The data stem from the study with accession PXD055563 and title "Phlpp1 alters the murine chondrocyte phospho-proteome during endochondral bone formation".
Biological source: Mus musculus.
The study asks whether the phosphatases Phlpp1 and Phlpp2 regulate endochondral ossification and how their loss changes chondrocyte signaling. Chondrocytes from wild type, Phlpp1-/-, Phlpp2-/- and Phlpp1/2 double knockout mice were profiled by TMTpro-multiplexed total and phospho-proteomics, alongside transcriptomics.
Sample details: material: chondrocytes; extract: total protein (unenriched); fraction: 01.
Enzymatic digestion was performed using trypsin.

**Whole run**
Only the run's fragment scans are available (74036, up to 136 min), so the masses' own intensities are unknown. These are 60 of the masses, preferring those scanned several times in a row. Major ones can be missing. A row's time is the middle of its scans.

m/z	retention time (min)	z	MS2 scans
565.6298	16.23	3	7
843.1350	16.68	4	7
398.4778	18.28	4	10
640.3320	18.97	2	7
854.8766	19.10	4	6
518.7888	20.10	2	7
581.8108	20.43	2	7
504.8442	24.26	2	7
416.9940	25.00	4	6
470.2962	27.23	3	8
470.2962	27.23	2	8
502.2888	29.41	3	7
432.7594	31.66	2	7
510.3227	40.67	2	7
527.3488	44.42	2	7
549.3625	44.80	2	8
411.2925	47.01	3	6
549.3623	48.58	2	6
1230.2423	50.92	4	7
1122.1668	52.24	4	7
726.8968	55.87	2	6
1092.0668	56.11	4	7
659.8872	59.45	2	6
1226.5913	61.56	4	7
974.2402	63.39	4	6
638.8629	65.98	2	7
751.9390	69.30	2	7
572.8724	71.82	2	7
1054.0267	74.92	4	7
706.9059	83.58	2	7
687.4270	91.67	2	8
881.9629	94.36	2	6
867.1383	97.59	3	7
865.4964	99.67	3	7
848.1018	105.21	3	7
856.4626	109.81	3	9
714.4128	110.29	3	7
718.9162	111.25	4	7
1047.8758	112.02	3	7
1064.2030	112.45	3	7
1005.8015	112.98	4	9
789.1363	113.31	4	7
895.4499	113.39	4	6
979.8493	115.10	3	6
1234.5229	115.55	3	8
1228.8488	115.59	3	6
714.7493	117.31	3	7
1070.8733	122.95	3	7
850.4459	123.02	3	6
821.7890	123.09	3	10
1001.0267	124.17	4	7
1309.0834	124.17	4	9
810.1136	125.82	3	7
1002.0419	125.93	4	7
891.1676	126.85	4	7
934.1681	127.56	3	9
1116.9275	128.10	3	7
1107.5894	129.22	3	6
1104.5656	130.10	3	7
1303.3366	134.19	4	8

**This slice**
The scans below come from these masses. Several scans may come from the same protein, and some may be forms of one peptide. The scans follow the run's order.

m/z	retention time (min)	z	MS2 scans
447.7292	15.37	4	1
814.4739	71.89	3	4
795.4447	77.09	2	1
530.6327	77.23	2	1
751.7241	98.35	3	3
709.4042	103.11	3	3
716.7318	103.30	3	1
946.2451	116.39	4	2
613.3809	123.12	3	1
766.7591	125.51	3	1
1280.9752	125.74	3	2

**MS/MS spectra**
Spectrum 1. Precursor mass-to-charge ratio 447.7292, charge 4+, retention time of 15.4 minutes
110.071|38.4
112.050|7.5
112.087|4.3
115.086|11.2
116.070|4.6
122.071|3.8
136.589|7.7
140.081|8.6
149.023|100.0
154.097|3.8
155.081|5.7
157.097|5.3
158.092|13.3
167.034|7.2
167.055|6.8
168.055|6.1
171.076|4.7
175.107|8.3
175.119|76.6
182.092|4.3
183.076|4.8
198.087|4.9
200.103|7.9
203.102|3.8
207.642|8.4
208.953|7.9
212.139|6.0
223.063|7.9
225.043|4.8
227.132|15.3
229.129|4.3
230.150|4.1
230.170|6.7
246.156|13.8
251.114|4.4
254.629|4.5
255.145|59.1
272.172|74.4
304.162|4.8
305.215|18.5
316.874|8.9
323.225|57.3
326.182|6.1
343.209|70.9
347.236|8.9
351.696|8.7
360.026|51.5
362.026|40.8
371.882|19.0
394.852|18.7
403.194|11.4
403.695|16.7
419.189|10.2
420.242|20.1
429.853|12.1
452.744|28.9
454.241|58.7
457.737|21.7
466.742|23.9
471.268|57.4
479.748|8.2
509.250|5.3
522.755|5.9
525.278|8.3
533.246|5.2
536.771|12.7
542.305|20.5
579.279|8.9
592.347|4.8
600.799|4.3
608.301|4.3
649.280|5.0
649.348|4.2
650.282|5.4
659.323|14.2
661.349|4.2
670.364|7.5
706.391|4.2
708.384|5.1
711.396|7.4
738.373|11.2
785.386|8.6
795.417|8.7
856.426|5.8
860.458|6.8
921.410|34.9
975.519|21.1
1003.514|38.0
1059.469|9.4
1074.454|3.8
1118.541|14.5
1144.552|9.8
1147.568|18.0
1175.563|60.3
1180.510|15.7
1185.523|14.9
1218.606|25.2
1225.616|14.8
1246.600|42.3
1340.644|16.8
Top hit: [+304.2071]-TTNSSHAN[+0.9840]GAAQAPR
Match probability: 99%
From: E3 ubiquitin-protein ligase UBR5 (Ubr5, A0A2I3BQS6)
Marked peaks: y1 = 175.119 | y2 = 272.172 | y3 = 343.209 | b9 = 1175.563 | y2-NH3 = 255.145 | y4-NH3 = 454.241 | y4 = 471.268 | b10 = 1246.600 | H immonium = 110.071 | b7 = 1003.514 | a10 = 1218.606 | b6++ = 466.742 | b6-H2O++ = 457.737 | a7 = 975.519 | y5 = 542.305 | intact tag = 305.215 | a9 = 1147.568 | b8 = 1118.541 | b11++ = 659.323 | y1-NH3 = 158.092 | b9-H2O++ = 579.279 | b5 = 795.417 | y8 = 785.386 | y5-NH3 = 525.278 | internal AQ = 200.103 | y2++ = 136.589 | y7 = 670.364 | y3-NH3 = 326.182 | y9 = 856.426 | b4 = 708.384 | R-NH3 immonium = 112.087

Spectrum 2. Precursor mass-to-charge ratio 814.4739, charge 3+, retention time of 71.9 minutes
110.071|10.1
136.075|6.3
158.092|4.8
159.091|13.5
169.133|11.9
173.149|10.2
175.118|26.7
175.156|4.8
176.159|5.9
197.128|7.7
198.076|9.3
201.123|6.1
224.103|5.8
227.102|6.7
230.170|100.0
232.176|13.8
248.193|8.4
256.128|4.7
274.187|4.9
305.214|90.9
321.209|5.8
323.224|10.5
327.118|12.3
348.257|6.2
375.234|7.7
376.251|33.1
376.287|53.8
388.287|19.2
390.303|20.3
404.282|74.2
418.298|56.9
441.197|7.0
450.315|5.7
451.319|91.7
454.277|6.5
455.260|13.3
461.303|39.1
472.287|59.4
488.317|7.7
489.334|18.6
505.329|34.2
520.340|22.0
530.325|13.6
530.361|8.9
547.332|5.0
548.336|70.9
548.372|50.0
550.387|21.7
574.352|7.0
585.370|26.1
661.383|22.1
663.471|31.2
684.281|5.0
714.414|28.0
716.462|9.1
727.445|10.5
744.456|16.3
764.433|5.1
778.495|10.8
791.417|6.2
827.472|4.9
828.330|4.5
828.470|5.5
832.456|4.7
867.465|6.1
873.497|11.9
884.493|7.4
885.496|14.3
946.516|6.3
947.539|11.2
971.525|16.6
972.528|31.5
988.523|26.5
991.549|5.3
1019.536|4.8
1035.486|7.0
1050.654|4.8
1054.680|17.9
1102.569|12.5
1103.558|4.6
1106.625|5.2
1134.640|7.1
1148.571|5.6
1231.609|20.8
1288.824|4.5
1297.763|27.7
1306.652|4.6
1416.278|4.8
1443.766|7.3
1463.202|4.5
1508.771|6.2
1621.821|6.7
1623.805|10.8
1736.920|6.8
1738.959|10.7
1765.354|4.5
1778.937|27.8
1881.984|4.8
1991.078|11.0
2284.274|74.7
Top hit: [+304.2071]-VGSPVEDNEK[+304.2071]DLVK[+304.2071]
Match probability: 99%
From: 26S proteasome non-ATPase regulatory subunit 4 (Psmd4, O35226)
Marked peaks: y1 = 451.319 | intact tag = 305.214 | b1 = 404.282 | b3 = 548.336 | a1 = 376.287 | b2 = 461.303 | y3 = 663.471 | b11 = 1778.937 | b7 = 988.523 | a3 = 520.340 | y2 = 550.387 | b9 = 1231.609 | b5 = 744.456 | b3-H2O = 530.325 | b8 = 1102.569 | b6 = 873.497 | y11++ = 947.539 | b13 = 1991.078 | y4 = 778.495 | y7++ = 727.445 | a5 = 716.462 | internal PVED = 441.197 | b12++ = 946.516 | internal DNEK[+304.2071] = 791.417 | internal PVEDNE = 684.281 | b10++ = 832.456

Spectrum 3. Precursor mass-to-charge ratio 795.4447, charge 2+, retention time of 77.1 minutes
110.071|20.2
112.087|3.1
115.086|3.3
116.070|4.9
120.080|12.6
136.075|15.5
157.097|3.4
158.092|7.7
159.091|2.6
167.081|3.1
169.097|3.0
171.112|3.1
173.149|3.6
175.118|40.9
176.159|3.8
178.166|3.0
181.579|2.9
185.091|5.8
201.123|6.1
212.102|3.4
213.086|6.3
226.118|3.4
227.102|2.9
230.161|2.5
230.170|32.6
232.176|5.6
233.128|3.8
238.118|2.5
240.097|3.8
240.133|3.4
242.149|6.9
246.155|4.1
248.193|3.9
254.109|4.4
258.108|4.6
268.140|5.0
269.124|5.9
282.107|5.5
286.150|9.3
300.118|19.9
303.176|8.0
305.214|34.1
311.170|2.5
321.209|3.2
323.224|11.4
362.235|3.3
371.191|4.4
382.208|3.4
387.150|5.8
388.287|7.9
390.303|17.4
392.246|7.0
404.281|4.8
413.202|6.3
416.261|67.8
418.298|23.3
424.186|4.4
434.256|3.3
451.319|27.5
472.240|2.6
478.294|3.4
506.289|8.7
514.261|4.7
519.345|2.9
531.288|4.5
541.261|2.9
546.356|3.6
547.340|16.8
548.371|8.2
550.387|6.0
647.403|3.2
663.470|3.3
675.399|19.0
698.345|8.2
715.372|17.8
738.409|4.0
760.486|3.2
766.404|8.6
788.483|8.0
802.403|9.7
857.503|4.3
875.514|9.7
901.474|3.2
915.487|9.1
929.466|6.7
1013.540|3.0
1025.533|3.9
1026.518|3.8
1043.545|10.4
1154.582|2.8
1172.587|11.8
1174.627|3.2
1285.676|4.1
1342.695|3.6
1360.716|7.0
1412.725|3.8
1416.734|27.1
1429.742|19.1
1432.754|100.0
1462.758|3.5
Top hit: [+304.2071]-LEQLSPSDLQR
Match probability: 99%
From: Protein adenylyltransferase SelO, mitochondrial (Selenoo, Q9DBC0)
Marked peaks: y3 = 416.261 | y1 = 175.118 | intact tag = 305.214 | b1 = 418.298 | internal PSD = 300.118 | b3 = 675.399 | y6 = 715.372 | a1 = 390.303 | b2 = 547.340 | y10 = 1172.587 | y9 = 1043.545 | b5 = 875.514 | y7 = 802.403 | y2-NH3 = 286.150 | y8 = 915.487 | y6-NH3 = 698.345 | y2 = 303.176 | b4 = 788.483 | y1-NH3 = 158.092 | internal PSDL = 413.202 | internal SPSD = 387.150 | internal PSD-H2O = 282.107 | y4-NH3 = 514.261 | y4 = 531.288 | internal EQL = 371.191 | b5-H2O = 857.503 | y9-H2O = 1025.533 | y9-NH3 = 1026.518 | a4 = 760.486 | b8 = 1174.627 | a3 = 647.403 | R-NH3 immonium = 112.087 | a2 = 519.345 | internal PSDLQ = 541.261 | y10-H2O = 1154.582

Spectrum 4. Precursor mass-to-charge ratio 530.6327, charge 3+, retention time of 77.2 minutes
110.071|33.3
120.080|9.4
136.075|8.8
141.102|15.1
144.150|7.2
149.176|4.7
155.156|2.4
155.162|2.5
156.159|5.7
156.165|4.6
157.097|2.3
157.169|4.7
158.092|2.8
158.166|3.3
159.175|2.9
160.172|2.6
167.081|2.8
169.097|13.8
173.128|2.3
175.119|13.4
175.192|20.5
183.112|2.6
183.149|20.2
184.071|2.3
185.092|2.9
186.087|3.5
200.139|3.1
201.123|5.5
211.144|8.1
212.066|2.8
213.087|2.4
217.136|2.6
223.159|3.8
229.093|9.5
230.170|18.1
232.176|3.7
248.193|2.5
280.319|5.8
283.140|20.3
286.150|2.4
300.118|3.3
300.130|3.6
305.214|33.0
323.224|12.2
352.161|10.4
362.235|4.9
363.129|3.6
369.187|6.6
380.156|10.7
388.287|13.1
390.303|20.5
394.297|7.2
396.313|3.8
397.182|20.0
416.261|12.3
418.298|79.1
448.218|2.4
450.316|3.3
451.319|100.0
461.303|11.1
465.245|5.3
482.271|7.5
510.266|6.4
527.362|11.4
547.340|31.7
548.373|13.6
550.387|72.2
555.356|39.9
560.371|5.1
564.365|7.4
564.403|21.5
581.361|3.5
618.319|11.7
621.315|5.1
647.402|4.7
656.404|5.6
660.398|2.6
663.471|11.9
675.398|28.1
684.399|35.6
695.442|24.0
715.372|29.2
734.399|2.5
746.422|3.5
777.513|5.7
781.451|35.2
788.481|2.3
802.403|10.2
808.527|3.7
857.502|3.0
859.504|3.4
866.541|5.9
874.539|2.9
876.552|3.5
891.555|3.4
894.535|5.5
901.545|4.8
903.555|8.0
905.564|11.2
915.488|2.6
Same neutral mass as scan 3, at another charge and at about the same time. The peaks in common include that scan's b2, b3, b4, y1, y3, y6, y7 and y8.
Top hit: [+304.2071]-LEQLSPSDLQR
Match probability: 99%
From: Protein adenylyltransferase SelO, mitochondrial (Selenoo, Q9DBC0)
Marked peaks: b1 = 418.298 | intact tag = 305.214 | b2 = 547.340 | y6 = 715.372 | b3 = 675.398 | a1 = 390.303 | y1 = 175.119 | y3 = 416.261 | y5 = 618.319 | y7 = 802.403 | a3 = 647.402 | internal PSD = 300.118 | b5-H2O = 857.502 | y1-NH3 = 158.092 | y8 = 915.488 | y2-NH3 = 286.150 | b4 = 788.481
Probable second peptide in the scan: [+304.2071]-IHEPIMLK[+304.2071], charge 3, m/z 530.33; its peaks: y1 = 451.319 | b2 = 555.356 | y2 = 564.403 | b3 = 684.399 | y3 = 695.442 | b4 = 781.451 | y4 = 808.527 | b5 = 894.535

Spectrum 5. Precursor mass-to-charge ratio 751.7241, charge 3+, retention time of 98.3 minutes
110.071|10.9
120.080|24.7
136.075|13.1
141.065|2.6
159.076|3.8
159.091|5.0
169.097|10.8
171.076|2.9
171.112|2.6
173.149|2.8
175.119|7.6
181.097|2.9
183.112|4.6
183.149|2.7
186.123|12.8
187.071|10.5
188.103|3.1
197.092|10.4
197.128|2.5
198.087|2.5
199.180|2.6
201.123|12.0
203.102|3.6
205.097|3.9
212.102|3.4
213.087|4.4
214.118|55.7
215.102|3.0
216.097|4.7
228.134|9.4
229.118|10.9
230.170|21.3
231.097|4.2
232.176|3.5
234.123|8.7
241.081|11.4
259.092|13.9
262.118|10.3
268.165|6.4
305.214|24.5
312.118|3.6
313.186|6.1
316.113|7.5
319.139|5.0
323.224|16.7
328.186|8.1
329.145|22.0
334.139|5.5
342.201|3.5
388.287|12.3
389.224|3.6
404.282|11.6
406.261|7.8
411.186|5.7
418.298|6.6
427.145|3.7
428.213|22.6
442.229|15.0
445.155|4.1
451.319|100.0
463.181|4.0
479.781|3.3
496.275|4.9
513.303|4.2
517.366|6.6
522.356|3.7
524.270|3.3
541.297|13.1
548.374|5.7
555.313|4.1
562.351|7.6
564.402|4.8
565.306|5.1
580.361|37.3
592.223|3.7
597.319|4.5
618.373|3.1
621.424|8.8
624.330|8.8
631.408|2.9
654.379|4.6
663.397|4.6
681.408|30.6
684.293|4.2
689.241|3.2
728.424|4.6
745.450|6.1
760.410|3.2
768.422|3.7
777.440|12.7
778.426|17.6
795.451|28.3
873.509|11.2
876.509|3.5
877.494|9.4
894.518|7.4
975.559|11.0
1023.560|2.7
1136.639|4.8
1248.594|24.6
Top hit: VNVDIINFGEEEVNTEK[+304.2071]
Match probability: 99%
From: 26S proteasome non-ATPase regulatory subunit 4 (Psmd4, O35226)
Marked peaks: y1 = 451.319 | b2 = 214.118 | y2 = 580.361 | y3 = 681.408 | y4 = 795.451 | F immonium = 120.080 | intact tag = 305.214 | b4 = 428.213 | internal NVD = 329.145 | y4-NH3 = 778.426 | internal NVDI = 442.229 | internal EE = 259.092 | b5 = 541.297 | a2 = 186.123 | y4-H2O = 777.440 | internal DI-CO = 201.123 | internal EE-H2O = 241.081 | internal DI = 229.118 | internal GE = 187.071 | b2-NH3 = 197.092 | internal NF = 262.118 | internal IN = 228.134 | y5-NH3 = 877.494 | internal NF-CO = 234.123 | internal VDI = 328.186 | y2-H2O = 562.351 | internal GEE = 316.113 | y5 = 894.518 | b3 = 313.186 | b4-NH3 = 411.186 | internal FGE = 334.139 | internal NFG = 319.139 | internal NT = 216.097 | b6 = 654.379 | y3-H2O = 663.397 | internal TE-H2O = 213.087 | internal TE = 231.097 | a5 = 513.303 | internal GEEE = 445.155 | internal FGEE = 463.181 | internal FG = 205.097 | internal GE-CO = 159.076 | b7 = 768.422 | internal TE-CO = 203.102 | y4-H2O++ = 389.224 | y5-H2O = 876.509 | internal DII = 342.201 | b5-NH3 = 524.270 | internal NT-CO = 188.103 | internal VD = 215.102 | y6 = 1023.560 | internal NT-H2O = 198.087

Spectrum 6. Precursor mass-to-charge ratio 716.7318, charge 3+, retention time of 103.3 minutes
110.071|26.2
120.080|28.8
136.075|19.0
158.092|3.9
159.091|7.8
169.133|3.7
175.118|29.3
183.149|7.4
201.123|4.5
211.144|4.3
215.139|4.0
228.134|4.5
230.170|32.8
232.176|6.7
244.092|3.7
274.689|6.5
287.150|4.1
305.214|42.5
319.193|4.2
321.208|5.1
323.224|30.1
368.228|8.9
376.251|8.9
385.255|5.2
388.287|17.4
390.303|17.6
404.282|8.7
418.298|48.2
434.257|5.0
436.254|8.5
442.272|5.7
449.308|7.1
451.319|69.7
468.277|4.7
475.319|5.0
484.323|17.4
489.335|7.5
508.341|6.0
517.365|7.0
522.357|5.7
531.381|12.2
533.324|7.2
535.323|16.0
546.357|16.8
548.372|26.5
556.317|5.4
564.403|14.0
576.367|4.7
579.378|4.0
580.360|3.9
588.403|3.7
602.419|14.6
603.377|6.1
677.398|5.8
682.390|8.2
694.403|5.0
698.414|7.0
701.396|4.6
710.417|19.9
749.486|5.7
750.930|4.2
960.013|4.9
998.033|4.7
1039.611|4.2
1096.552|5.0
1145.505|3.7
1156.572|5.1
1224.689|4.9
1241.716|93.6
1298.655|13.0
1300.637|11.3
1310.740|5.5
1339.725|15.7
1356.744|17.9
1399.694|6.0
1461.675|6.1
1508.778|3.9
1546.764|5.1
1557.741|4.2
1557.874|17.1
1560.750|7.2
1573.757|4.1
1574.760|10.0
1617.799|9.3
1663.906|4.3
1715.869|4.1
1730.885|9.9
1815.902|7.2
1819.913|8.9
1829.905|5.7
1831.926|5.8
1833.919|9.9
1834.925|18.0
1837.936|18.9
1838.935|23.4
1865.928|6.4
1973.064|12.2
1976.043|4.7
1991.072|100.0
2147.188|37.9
Top hit: [+304.2071]-IIAFVGSPVEDNEK[+304.2071] with a sodium ion in place of a proton (+21.982 Da) (unlocalised)
Match probability: 90%
From: 26S proteasome non-ATPase regulatory subunit 4 (Psmd4, O35226)
Marked peaks: y1 = 451.319 | b1 = 418.298 | intact tag = 305.214 | F immonium = 120.080 | a1 = 390.303 | b3 = 602.419 | b2 = 531.381 | y9 = 1300.637 | y13 = 1730.885 | y12 = 1617.799 | y10 = 1399.694 | b4 = 749.486 | y11 = 1546.764 | y7 = 1156.572 | y3 = 694.403 | y2 = 580.360

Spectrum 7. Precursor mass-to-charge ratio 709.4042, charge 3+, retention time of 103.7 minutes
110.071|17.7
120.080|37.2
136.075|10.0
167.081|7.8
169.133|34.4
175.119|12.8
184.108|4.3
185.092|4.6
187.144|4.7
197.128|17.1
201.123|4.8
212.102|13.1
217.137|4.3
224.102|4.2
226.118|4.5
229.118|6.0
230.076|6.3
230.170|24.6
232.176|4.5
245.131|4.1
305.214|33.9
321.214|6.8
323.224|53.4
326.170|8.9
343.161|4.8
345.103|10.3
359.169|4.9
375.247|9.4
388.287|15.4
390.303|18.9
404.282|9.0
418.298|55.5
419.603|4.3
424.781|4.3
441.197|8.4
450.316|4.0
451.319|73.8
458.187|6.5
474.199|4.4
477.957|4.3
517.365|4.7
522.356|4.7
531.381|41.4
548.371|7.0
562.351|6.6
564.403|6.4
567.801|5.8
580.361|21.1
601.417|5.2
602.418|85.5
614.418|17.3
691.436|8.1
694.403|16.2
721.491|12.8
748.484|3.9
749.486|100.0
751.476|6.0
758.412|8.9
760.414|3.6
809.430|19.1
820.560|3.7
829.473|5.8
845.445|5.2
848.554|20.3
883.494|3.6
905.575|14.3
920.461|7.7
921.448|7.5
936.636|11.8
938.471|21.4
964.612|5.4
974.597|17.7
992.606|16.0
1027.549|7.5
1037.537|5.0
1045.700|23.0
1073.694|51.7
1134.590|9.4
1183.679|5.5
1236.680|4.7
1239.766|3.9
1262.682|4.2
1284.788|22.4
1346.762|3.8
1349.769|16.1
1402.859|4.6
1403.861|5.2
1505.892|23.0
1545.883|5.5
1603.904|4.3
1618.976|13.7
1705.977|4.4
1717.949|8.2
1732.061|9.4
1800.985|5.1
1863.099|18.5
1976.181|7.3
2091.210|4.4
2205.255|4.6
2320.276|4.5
Relative to scan 6, the neutral mass is about 21.98 Da lighter. Shared peaks include scan 6's b1, b2, b3, b4, y1, y2 and y3. Shifted by that mass: that scan's y7 to 1134.590.
Top hit: [+304.2071]-IIAFVGSPVEDNEK[+304.2071]
Match probability: 99%
From: 26S proteasome non-ATPase regulatory subunit 4 (Psmd4, O35226)
Marked peaks: b4 = 749.486 | b3 = 602.418 | y1 = 451.319 | b1 = 418.298 | b2 = 531.381 | F immonium = 120.080 | internal PV-CO = 169.133 | intact tag = 305.214 | y5 = 938.471 | y2 = 580.361 | b5 = 848.554 | y4 = 809.430 | a1 = 390.303 | b7-H2O = 974.597 | internal PV = 197.128 | y3 = 694.403 | b7 = 992.606 | b6 = 905.575 | a4 = 721.491 | y7 = 1134.590 | internal PVE = 326.170 | internal PVED = 441.197 | internal SP-H2O = 167.081 | y5-H2O = 920.461 | y5-NH3 = 921.448 | y2-H2O = 562.351 | internal VEDN = 458.187 | internal DN = 230.076 | internal VE = 229.118 | y7++ = 567.801 | a7 = 964.612 | y6 = 1037.537 | internal VE-CO = 201.123 | internal SP = 185.092 | a5 = 820.560

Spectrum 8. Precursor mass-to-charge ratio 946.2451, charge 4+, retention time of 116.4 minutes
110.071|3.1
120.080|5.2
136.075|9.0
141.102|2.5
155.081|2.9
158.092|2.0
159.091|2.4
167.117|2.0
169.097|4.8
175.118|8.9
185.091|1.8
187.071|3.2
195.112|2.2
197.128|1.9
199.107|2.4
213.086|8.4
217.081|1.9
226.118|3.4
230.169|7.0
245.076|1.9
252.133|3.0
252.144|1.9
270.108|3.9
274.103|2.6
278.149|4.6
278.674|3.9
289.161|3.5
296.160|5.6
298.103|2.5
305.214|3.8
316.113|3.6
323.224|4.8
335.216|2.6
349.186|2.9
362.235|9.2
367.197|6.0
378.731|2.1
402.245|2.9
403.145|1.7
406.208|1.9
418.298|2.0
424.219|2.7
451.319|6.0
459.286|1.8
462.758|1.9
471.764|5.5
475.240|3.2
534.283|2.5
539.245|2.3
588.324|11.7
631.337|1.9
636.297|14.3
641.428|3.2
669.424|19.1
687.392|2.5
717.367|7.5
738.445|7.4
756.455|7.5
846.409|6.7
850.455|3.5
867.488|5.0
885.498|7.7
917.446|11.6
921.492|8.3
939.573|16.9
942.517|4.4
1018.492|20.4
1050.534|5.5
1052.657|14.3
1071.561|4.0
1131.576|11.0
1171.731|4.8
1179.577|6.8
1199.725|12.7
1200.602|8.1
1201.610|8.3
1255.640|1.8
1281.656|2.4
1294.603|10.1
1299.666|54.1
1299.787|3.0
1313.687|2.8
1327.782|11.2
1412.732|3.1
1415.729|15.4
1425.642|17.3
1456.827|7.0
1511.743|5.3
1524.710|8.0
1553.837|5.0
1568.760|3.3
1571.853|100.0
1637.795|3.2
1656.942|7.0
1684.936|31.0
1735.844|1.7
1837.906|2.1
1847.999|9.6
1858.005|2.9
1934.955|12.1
Top hit: [+304.2071]-K[+304.2071]SDLFQEDLYPPTAGPDPALTAEEWLGGR
Match probability: 99%
From: Coronin-1A (Coro1a, O89053)
Marked peaks: b8 = 1571.853 | y12 = 1299.666 | b9 = 1684.936 | y9 = 1018.492 | b3 = 939.573 | b4 = 1052.657 | b5 = 1199.725 | y19 = 1934.955 | y5 = 588.324 | y8 = 917.446 | b6 = 1327.782 | y10 = 1131.576 | b10 = 1847.999 | Y immonium = 136.075 | y1 = 175.118 | internal PD = 213.086 | y6 = 717.367 | b7 = 1456.827 | a9 = 1656.942 | y7 = 846.409 | internal PPTA = 367.197 | internal PPT = 296.160 | y14 = 1511.743 | F immonium = 120.080 | b8-H2O = 1553.837 | a5 = 1171.731 | internal PA = 169.097 | internal PPT-H2O = 278.149 | internal GPD = 270.108 | intact tag = 305.214 | y3 = 289.161 | internal AGP = 226.118 | y15 = 1568.760 | a6 = 1299.787 | internal GP = 155.081 | y4 = 402.245 | internal PPTAG = 424.219 | internal PA-CO = 141.102 | W immonium = 159.091 | y12-H2O = 1281.656 | internal PT = 199.107 | internal PTAGPD = 539.245 | internal PP = 195.112 | y18 = 1837.906 | internal PP-CO = 167.117 | y1-NH3 = 158.092 | internal ED = 245.076 | internal ED-CO = 217.081 | internal PD-CO = 185.091
Probable second peptide in the scan: [+304.2071]-GPPLSEGEELVMDEEAYVLYHR, charge 3, m/z 946.47; its peaks: b2 = 459.286 | y3 = 475.240 | b4 = 669.424 | y5 = 687.392 | b5 = 756.455 | y6 = 850.455 | b6 = 885.498 | y7 = 921.492 | b7 = 942.517 | y8 = 1050.534 | b8 = 1071.561 | y9 = 1179.577 | b9 = 1200.602 | y10 = 1294.603 | b10 = 1313.687 | y11 = 1425.642 | y12 = 1524.710 | y13 = 1637.795

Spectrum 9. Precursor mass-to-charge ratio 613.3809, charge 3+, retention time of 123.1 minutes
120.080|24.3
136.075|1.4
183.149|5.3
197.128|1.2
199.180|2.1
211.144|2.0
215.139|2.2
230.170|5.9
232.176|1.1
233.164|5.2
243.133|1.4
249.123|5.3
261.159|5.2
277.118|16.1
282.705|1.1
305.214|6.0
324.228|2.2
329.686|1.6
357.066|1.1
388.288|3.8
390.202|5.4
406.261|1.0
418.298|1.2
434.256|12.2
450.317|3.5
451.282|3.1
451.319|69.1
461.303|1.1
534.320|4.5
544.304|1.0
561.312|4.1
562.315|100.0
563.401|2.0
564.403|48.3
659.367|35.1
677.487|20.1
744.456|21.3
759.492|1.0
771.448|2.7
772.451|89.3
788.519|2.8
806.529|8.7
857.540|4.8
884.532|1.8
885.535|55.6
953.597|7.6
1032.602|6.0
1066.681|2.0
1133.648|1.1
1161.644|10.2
Top hit: [+304.2071]-EQPLLFELLK[+304.2071]
Match probability: 99%
From: Integrator complex subunit 5 (Ints5, Q8CHT3)
Marked peaks: b2 = 562.315 | b4 = 772.451 | y1 = 451.319 | b5 = 885.535 | y2 = 564.403 | b3 = 659.367 | F immonium = 120.080 | a4 = 744.456 | y3 = 677.487 | internal FE = 277.118 | b1 = 434.256 | b7 = 1161.644 | y4 = 806.529 | y5 = 953.597 | intact tag = 305.214 | b6 = 1032.602 | internal LFE = 390.202 | internal PL-CO = 183.149 | internal FE-CO = 249.123 | internal LF-CO = 233.164 | internal LF = 261.159 | a5 = 857.540 | a2 = 534.320 | y4-H2O = 788.519 | internal PLL = 324.228 | internal EL-CO = 215.139 | y6 = 1066.681 | internal PL = 211.144 | internal EL = 243.133 | a7 = 1133.648 | y2++ = 282.705 | b2-H2O = 544.304 | a1 = 406.261

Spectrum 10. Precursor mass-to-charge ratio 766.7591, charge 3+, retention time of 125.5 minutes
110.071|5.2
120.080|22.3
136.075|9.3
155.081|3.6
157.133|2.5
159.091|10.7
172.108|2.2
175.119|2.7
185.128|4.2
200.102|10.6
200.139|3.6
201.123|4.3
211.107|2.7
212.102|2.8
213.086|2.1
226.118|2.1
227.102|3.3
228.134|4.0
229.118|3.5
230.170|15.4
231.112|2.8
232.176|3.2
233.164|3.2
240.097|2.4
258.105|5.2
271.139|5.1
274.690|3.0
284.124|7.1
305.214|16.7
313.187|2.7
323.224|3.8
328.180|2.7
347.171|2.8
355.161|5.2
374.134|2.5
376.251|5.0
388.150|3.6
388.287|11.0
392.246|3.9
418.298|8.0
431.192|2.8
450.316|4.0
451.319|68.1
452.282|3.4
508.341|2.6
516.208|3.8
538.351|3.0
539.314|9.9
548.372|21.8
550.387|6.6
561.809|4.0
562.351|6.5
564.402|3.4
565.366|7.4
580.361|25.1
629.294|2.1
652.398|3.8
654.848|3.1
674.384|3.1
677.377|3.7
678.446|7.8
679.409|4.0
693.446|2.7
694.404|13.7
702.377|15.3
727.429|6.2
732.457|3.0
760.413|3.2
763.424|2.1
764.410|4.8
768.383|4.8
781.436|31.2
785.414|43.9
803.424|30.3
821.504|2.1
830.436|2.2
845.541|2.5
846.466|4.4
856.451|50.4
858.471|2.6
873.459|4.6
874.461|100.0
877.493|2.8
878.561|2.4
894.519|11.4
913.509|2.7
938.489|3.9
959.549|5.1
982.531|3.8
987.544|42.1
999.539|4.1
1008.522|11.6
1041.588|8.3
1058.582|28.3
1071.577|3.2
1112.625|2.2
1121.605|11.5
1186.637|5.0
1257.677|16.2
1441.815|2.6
Top hit: [+304.2071]-SFYTAIAQAFLSNEK[+304.2071]
Match probability: 99%
From: E3 ubiquitin-protein ligase UBR5 (Ubr5, A0A2I3BQS6)
Marked peaks: b5 = 874.461 | y1 = 451.319 | b5-H2O = 856.451 | b4-H2O = 785.414 | b6 = 987.544 | y4 = 781.436 | b4 = 803.424 | b7 = 1058.582 | y2 = 580.361 | F immonium = 120.080 | intact tag = 305.214 | b9 = 1257.677 | b3 = 702.377 | y3 = 694.404 | y5 = 894.519 | internal AQ = 200.102 | b2 = 539.314 | Y immonium = 136.075 | y6 = 1041.588 | y2-H2O = 562.351 | internal AQA = 271.139 | a6 = 959.549 | b8 = 1186.637 | y4-NH3 = 764.410 | a5 = 846.466 | internal LS = 201.123 | internal AI = 185.128 | b1 = 392.246 | y3-NH3 = 677.377 | a3 = 674.384 | internal QAF = 347.171 | y5-NH3 = 877.493 | internal IAQ = 313.187 | internal AI-CO = 157.133 | y7 = 1112.625 | internal AQ-CO = 172.108 | y4-H2O = 763.424

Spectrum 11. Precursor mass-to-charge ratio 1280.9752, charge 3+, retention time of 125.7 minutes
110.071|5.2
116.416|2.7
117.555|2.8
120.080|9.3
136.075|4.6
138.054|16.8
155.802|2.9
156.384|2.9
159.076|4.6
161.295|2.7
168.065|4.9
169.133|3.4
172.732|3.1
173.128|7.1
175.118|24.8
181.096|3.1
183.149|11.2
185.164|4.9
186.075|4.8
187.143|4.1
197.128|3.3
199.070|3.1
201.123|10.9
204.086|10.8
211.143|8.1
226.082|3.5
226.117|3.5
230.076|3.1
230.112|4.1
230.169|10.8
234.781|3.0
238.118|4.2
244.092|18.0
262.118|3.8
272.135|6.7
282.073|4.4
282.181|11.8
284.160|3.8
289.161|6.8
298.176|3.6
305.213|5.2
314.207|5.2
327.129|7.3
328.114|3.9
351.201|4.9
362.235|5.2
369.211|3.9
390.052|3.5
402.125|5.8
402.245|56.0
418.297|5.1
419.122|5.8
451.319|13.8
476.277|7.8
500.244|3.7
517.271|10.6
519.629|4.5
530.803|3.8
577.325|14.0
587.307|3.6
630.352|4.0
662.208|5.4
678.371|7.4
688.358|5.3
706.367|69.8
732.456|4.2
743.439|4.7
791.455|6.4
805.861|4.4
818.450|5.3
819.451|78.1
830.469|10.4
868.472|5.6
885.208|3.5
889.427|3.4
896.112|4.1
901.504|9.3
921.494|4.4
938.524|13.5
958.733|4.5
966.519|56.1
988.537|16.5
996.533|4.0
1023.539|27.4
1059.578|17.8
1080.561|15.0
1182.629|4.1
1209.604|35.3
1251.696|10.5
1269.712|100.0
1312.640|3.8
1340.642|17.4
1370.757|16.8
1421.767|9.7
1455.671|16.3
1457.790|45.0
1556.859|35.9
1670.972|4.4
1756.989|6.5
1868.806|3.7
Top hit: [+304.2071]-GNTELFGGEMDGDNETLSIVSTPLASASLLDINR
Match probability: 99%
From: Integrator complex subunit 5 (Ints5, Q8CHT3)
Marked peaks: y12 = 1269.712 | b5 = 819.451 | b4 = 706.367 | b6 = 966.519 | y3 = 402.245 | y14 = 1457.790 | y15 = 1556.859 | b9 = 1209.604 | b7 = 1023.539 | y1 = 175.118 | internal NE = 244.092 | y10 = 1059.578 | b10 = 1340.642 | y13 = 1370.757 | y9 = 988.537 | b11 = 1455.671 | b8 = 1080.561 | b3 = 577.325 | a6 = 938.524 | internal PLA = 282.181 | internal PL-CO = 183.149 | internal LS = 201.123 | y4 = 517.271 | y12-H2O = 1251.696 | y7 = 830.469 | y8 = 901.504 | F immonium = 120.080 | internal PL = 211.143 | b2 = 476.277 | a4 = 678.371 | internal LS-CO = 173.128 | y2 = 289.161 | y2-NH3 = 272.135 | y17 = 1756.989 | a5 = 791.455 | internal DGDN = 402.125 | internal MDGD = 419.122 | b4-H2O = 688.358 | internal LSI = 314.207 | intact tag = 305.213 | b1 = 362.235 | y6 = 743.439 | internal AS = 159.076 | internal ASA = 230.112 | y5 = 630.352 | internal PLAS = 369.211 | a10 = 1312.640 | internal FGG = 262.118 | y4-NH3 = 500.244 | internal NE-H2O = 226.082 | internal DN = 230.076

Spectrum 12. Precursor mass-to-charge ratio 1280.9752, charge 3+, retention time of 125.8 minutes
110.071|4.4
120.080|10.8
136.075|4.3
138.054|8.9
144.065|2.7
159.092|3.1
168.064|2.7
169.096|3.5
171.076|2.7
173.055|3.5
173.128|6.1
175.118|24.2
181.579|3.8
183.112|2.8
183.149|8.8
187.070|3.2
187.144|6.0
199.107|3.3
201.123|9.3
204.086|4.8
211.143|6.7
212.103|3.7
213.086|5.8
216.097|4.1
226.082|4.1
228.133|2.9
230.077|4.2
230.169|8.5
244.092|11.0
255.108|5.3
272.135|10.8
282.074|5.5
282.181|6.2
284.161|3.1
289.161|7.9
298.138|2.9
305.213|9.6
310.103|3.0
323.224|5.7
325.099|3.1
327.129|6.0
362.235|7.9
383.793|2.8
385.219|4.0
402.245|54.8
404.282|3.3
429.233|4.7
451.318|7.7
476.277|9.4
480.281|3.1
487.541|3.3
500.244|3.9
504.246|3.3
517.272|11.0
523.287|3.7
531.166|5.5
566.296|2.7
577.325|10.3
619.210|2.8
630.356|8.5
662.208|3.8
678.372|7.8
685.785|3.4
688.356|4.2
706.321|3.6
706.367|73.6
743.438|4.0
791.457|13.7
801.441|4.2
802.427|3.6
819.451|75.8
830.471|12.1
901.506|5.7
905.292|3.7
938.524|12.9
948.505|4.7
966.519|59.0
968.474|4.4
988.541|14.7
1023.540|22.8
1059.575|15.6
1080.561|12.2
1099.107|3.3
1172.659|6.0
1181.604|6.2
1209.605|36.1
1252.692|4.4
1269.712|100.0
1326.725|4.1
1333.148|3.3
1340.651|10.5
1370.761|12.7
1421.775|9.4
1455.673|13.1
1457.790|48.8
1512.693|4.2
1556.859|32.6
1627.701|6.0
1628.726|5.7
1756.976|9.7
Same precursor as scan 11 and at about the same time. Shared peaks include that scan's y8, y9, y10, y12, y13, y14, y15 and y17.
Top hit: [+304.2071]-GNTELFGGEMDGDNETLSIVSTPLASASLLDINR
Match probability: 99%
From: Integrator complex subunit 5 (Ints5, Q8CHT3)
Marked peaks: y12 = 1269.712 | b5 = 819.451 | b4 = 706.367 | b6 = 966.519 | y3 = 402.245 | y14 = 1457.790 | b9 = 1209.605 | y15 = 1556.859 | y1 = 175.118 | b7 = 1023.540 | y10 = 1059.575 | y9 = 988.541 | a5 = 791.457 | b11 = 1455.673 | a6 = 938.524 | y13 = 1370.761 | b8 = 1080.561 | y7 = 830.471 | y4 = 517.272 | internal NE = 244.092 | F immonium = 120.080 | y2-NH3 = 272.135 | b10 = 1340.651 | b3 = 577.325 | y17 = 1756.976 | intact tag = 305.213 | b2 = 476.277 | internal LS = 201.123 | internal PL-CO = 183.149 | y5 = 630.356 | b1 = 362.235 | y2 = 289.161 | a4 = 678.372 | internal PL = 211.143 | internal PLA = 282.181 | a9 = 1181.604 | internal LS-CO = 173.128 | y11 = 1172.659 | y8 = 901.506 | internal SLLD = 429.233 | b6-H2O = 948.505 | y12-NH3 = 1252.692 | internal DN = 230.077 | b4-H2O = 688.356 | b5-H2O = 801.441 | b12 = 1512.693 | internal NT = 216.097 | internal NE-H2O = 226.082 | y6 = 743.438 | y3-NH3 = 385.219 | y4-NH3 = 500.244 | b5-NH3 = 802.427 | internal DG = 173.055 | internal TP = 199.107 | internal GE = 187.070 | internal IN = 228.133 | internal LS-H2O = 183.112

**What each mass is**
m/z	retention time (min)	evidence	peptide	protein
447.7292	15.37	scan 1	[+304.2071]-TTNSSHAN[+0.9840]GAAQAPR	Ubr5
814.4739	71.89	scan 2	[+304.2071]-VGSPVEDNEK[+304.2071]DLVK[+304.2071]	Psmd4
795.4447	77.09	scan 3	[+304.2071]-LEQLSPSDLQR	Selenoo
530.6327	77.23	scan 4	[+304.2071]-LEQLSPSDLQR	Selenoo
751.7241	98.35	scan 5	VNVDIINFGEEEVNTEK[+304.2071]	Psmd4
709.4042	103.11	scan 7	[+304.2071]-IIAFVGSPVEDNEK[+304.2071]	Psmd4
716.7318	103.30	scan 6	[+304.2071]-IIAFVGSPVEDNEK[+304.2071] with a sodium ion in place of a proton (+21.982 Da); the site is not settled	Psmd4
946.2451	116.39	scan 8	[+304.2071]-K[+304.2071]SDLFQEDLYPPTAGPDPALTAEEWLGGR	Coro1a
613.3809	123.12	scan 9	[+304.2071]-EQPLLFELLK[+304.2071]	Ints5
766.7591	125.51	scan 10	[+304.2071]-SFYTAIAQAFLSNEK[+304.2071]	Ubr5
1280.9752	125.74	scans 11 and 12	[+304.2071]-GNTELFGGEMDGDNETLSIVSTPLASASLLDINR	Ints5

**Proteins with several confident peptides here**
- Scans 1 and 10: 2 peptides of E3 ubiquitin-protein ligase UBR5 (Ubr5, A0A2I3BQS6). These scans cover residues 1698-1712 and 2294-2308 of its 2798 residues.
- Scans 2, 5, 6 and 7: 3 peptides of 26S proteasome non-ATPase regulatory subunit 4 (Psmd4, O35226). These scans cover residues 109-126 and 136-152 of its 376 residues.
- Scans 9, 11 and 12: 2 peptides of Integrator complex subunit 5 (Ints5, Q8CHT3). These scans cover residues 699-732 and 852-861 of its 1018 residues.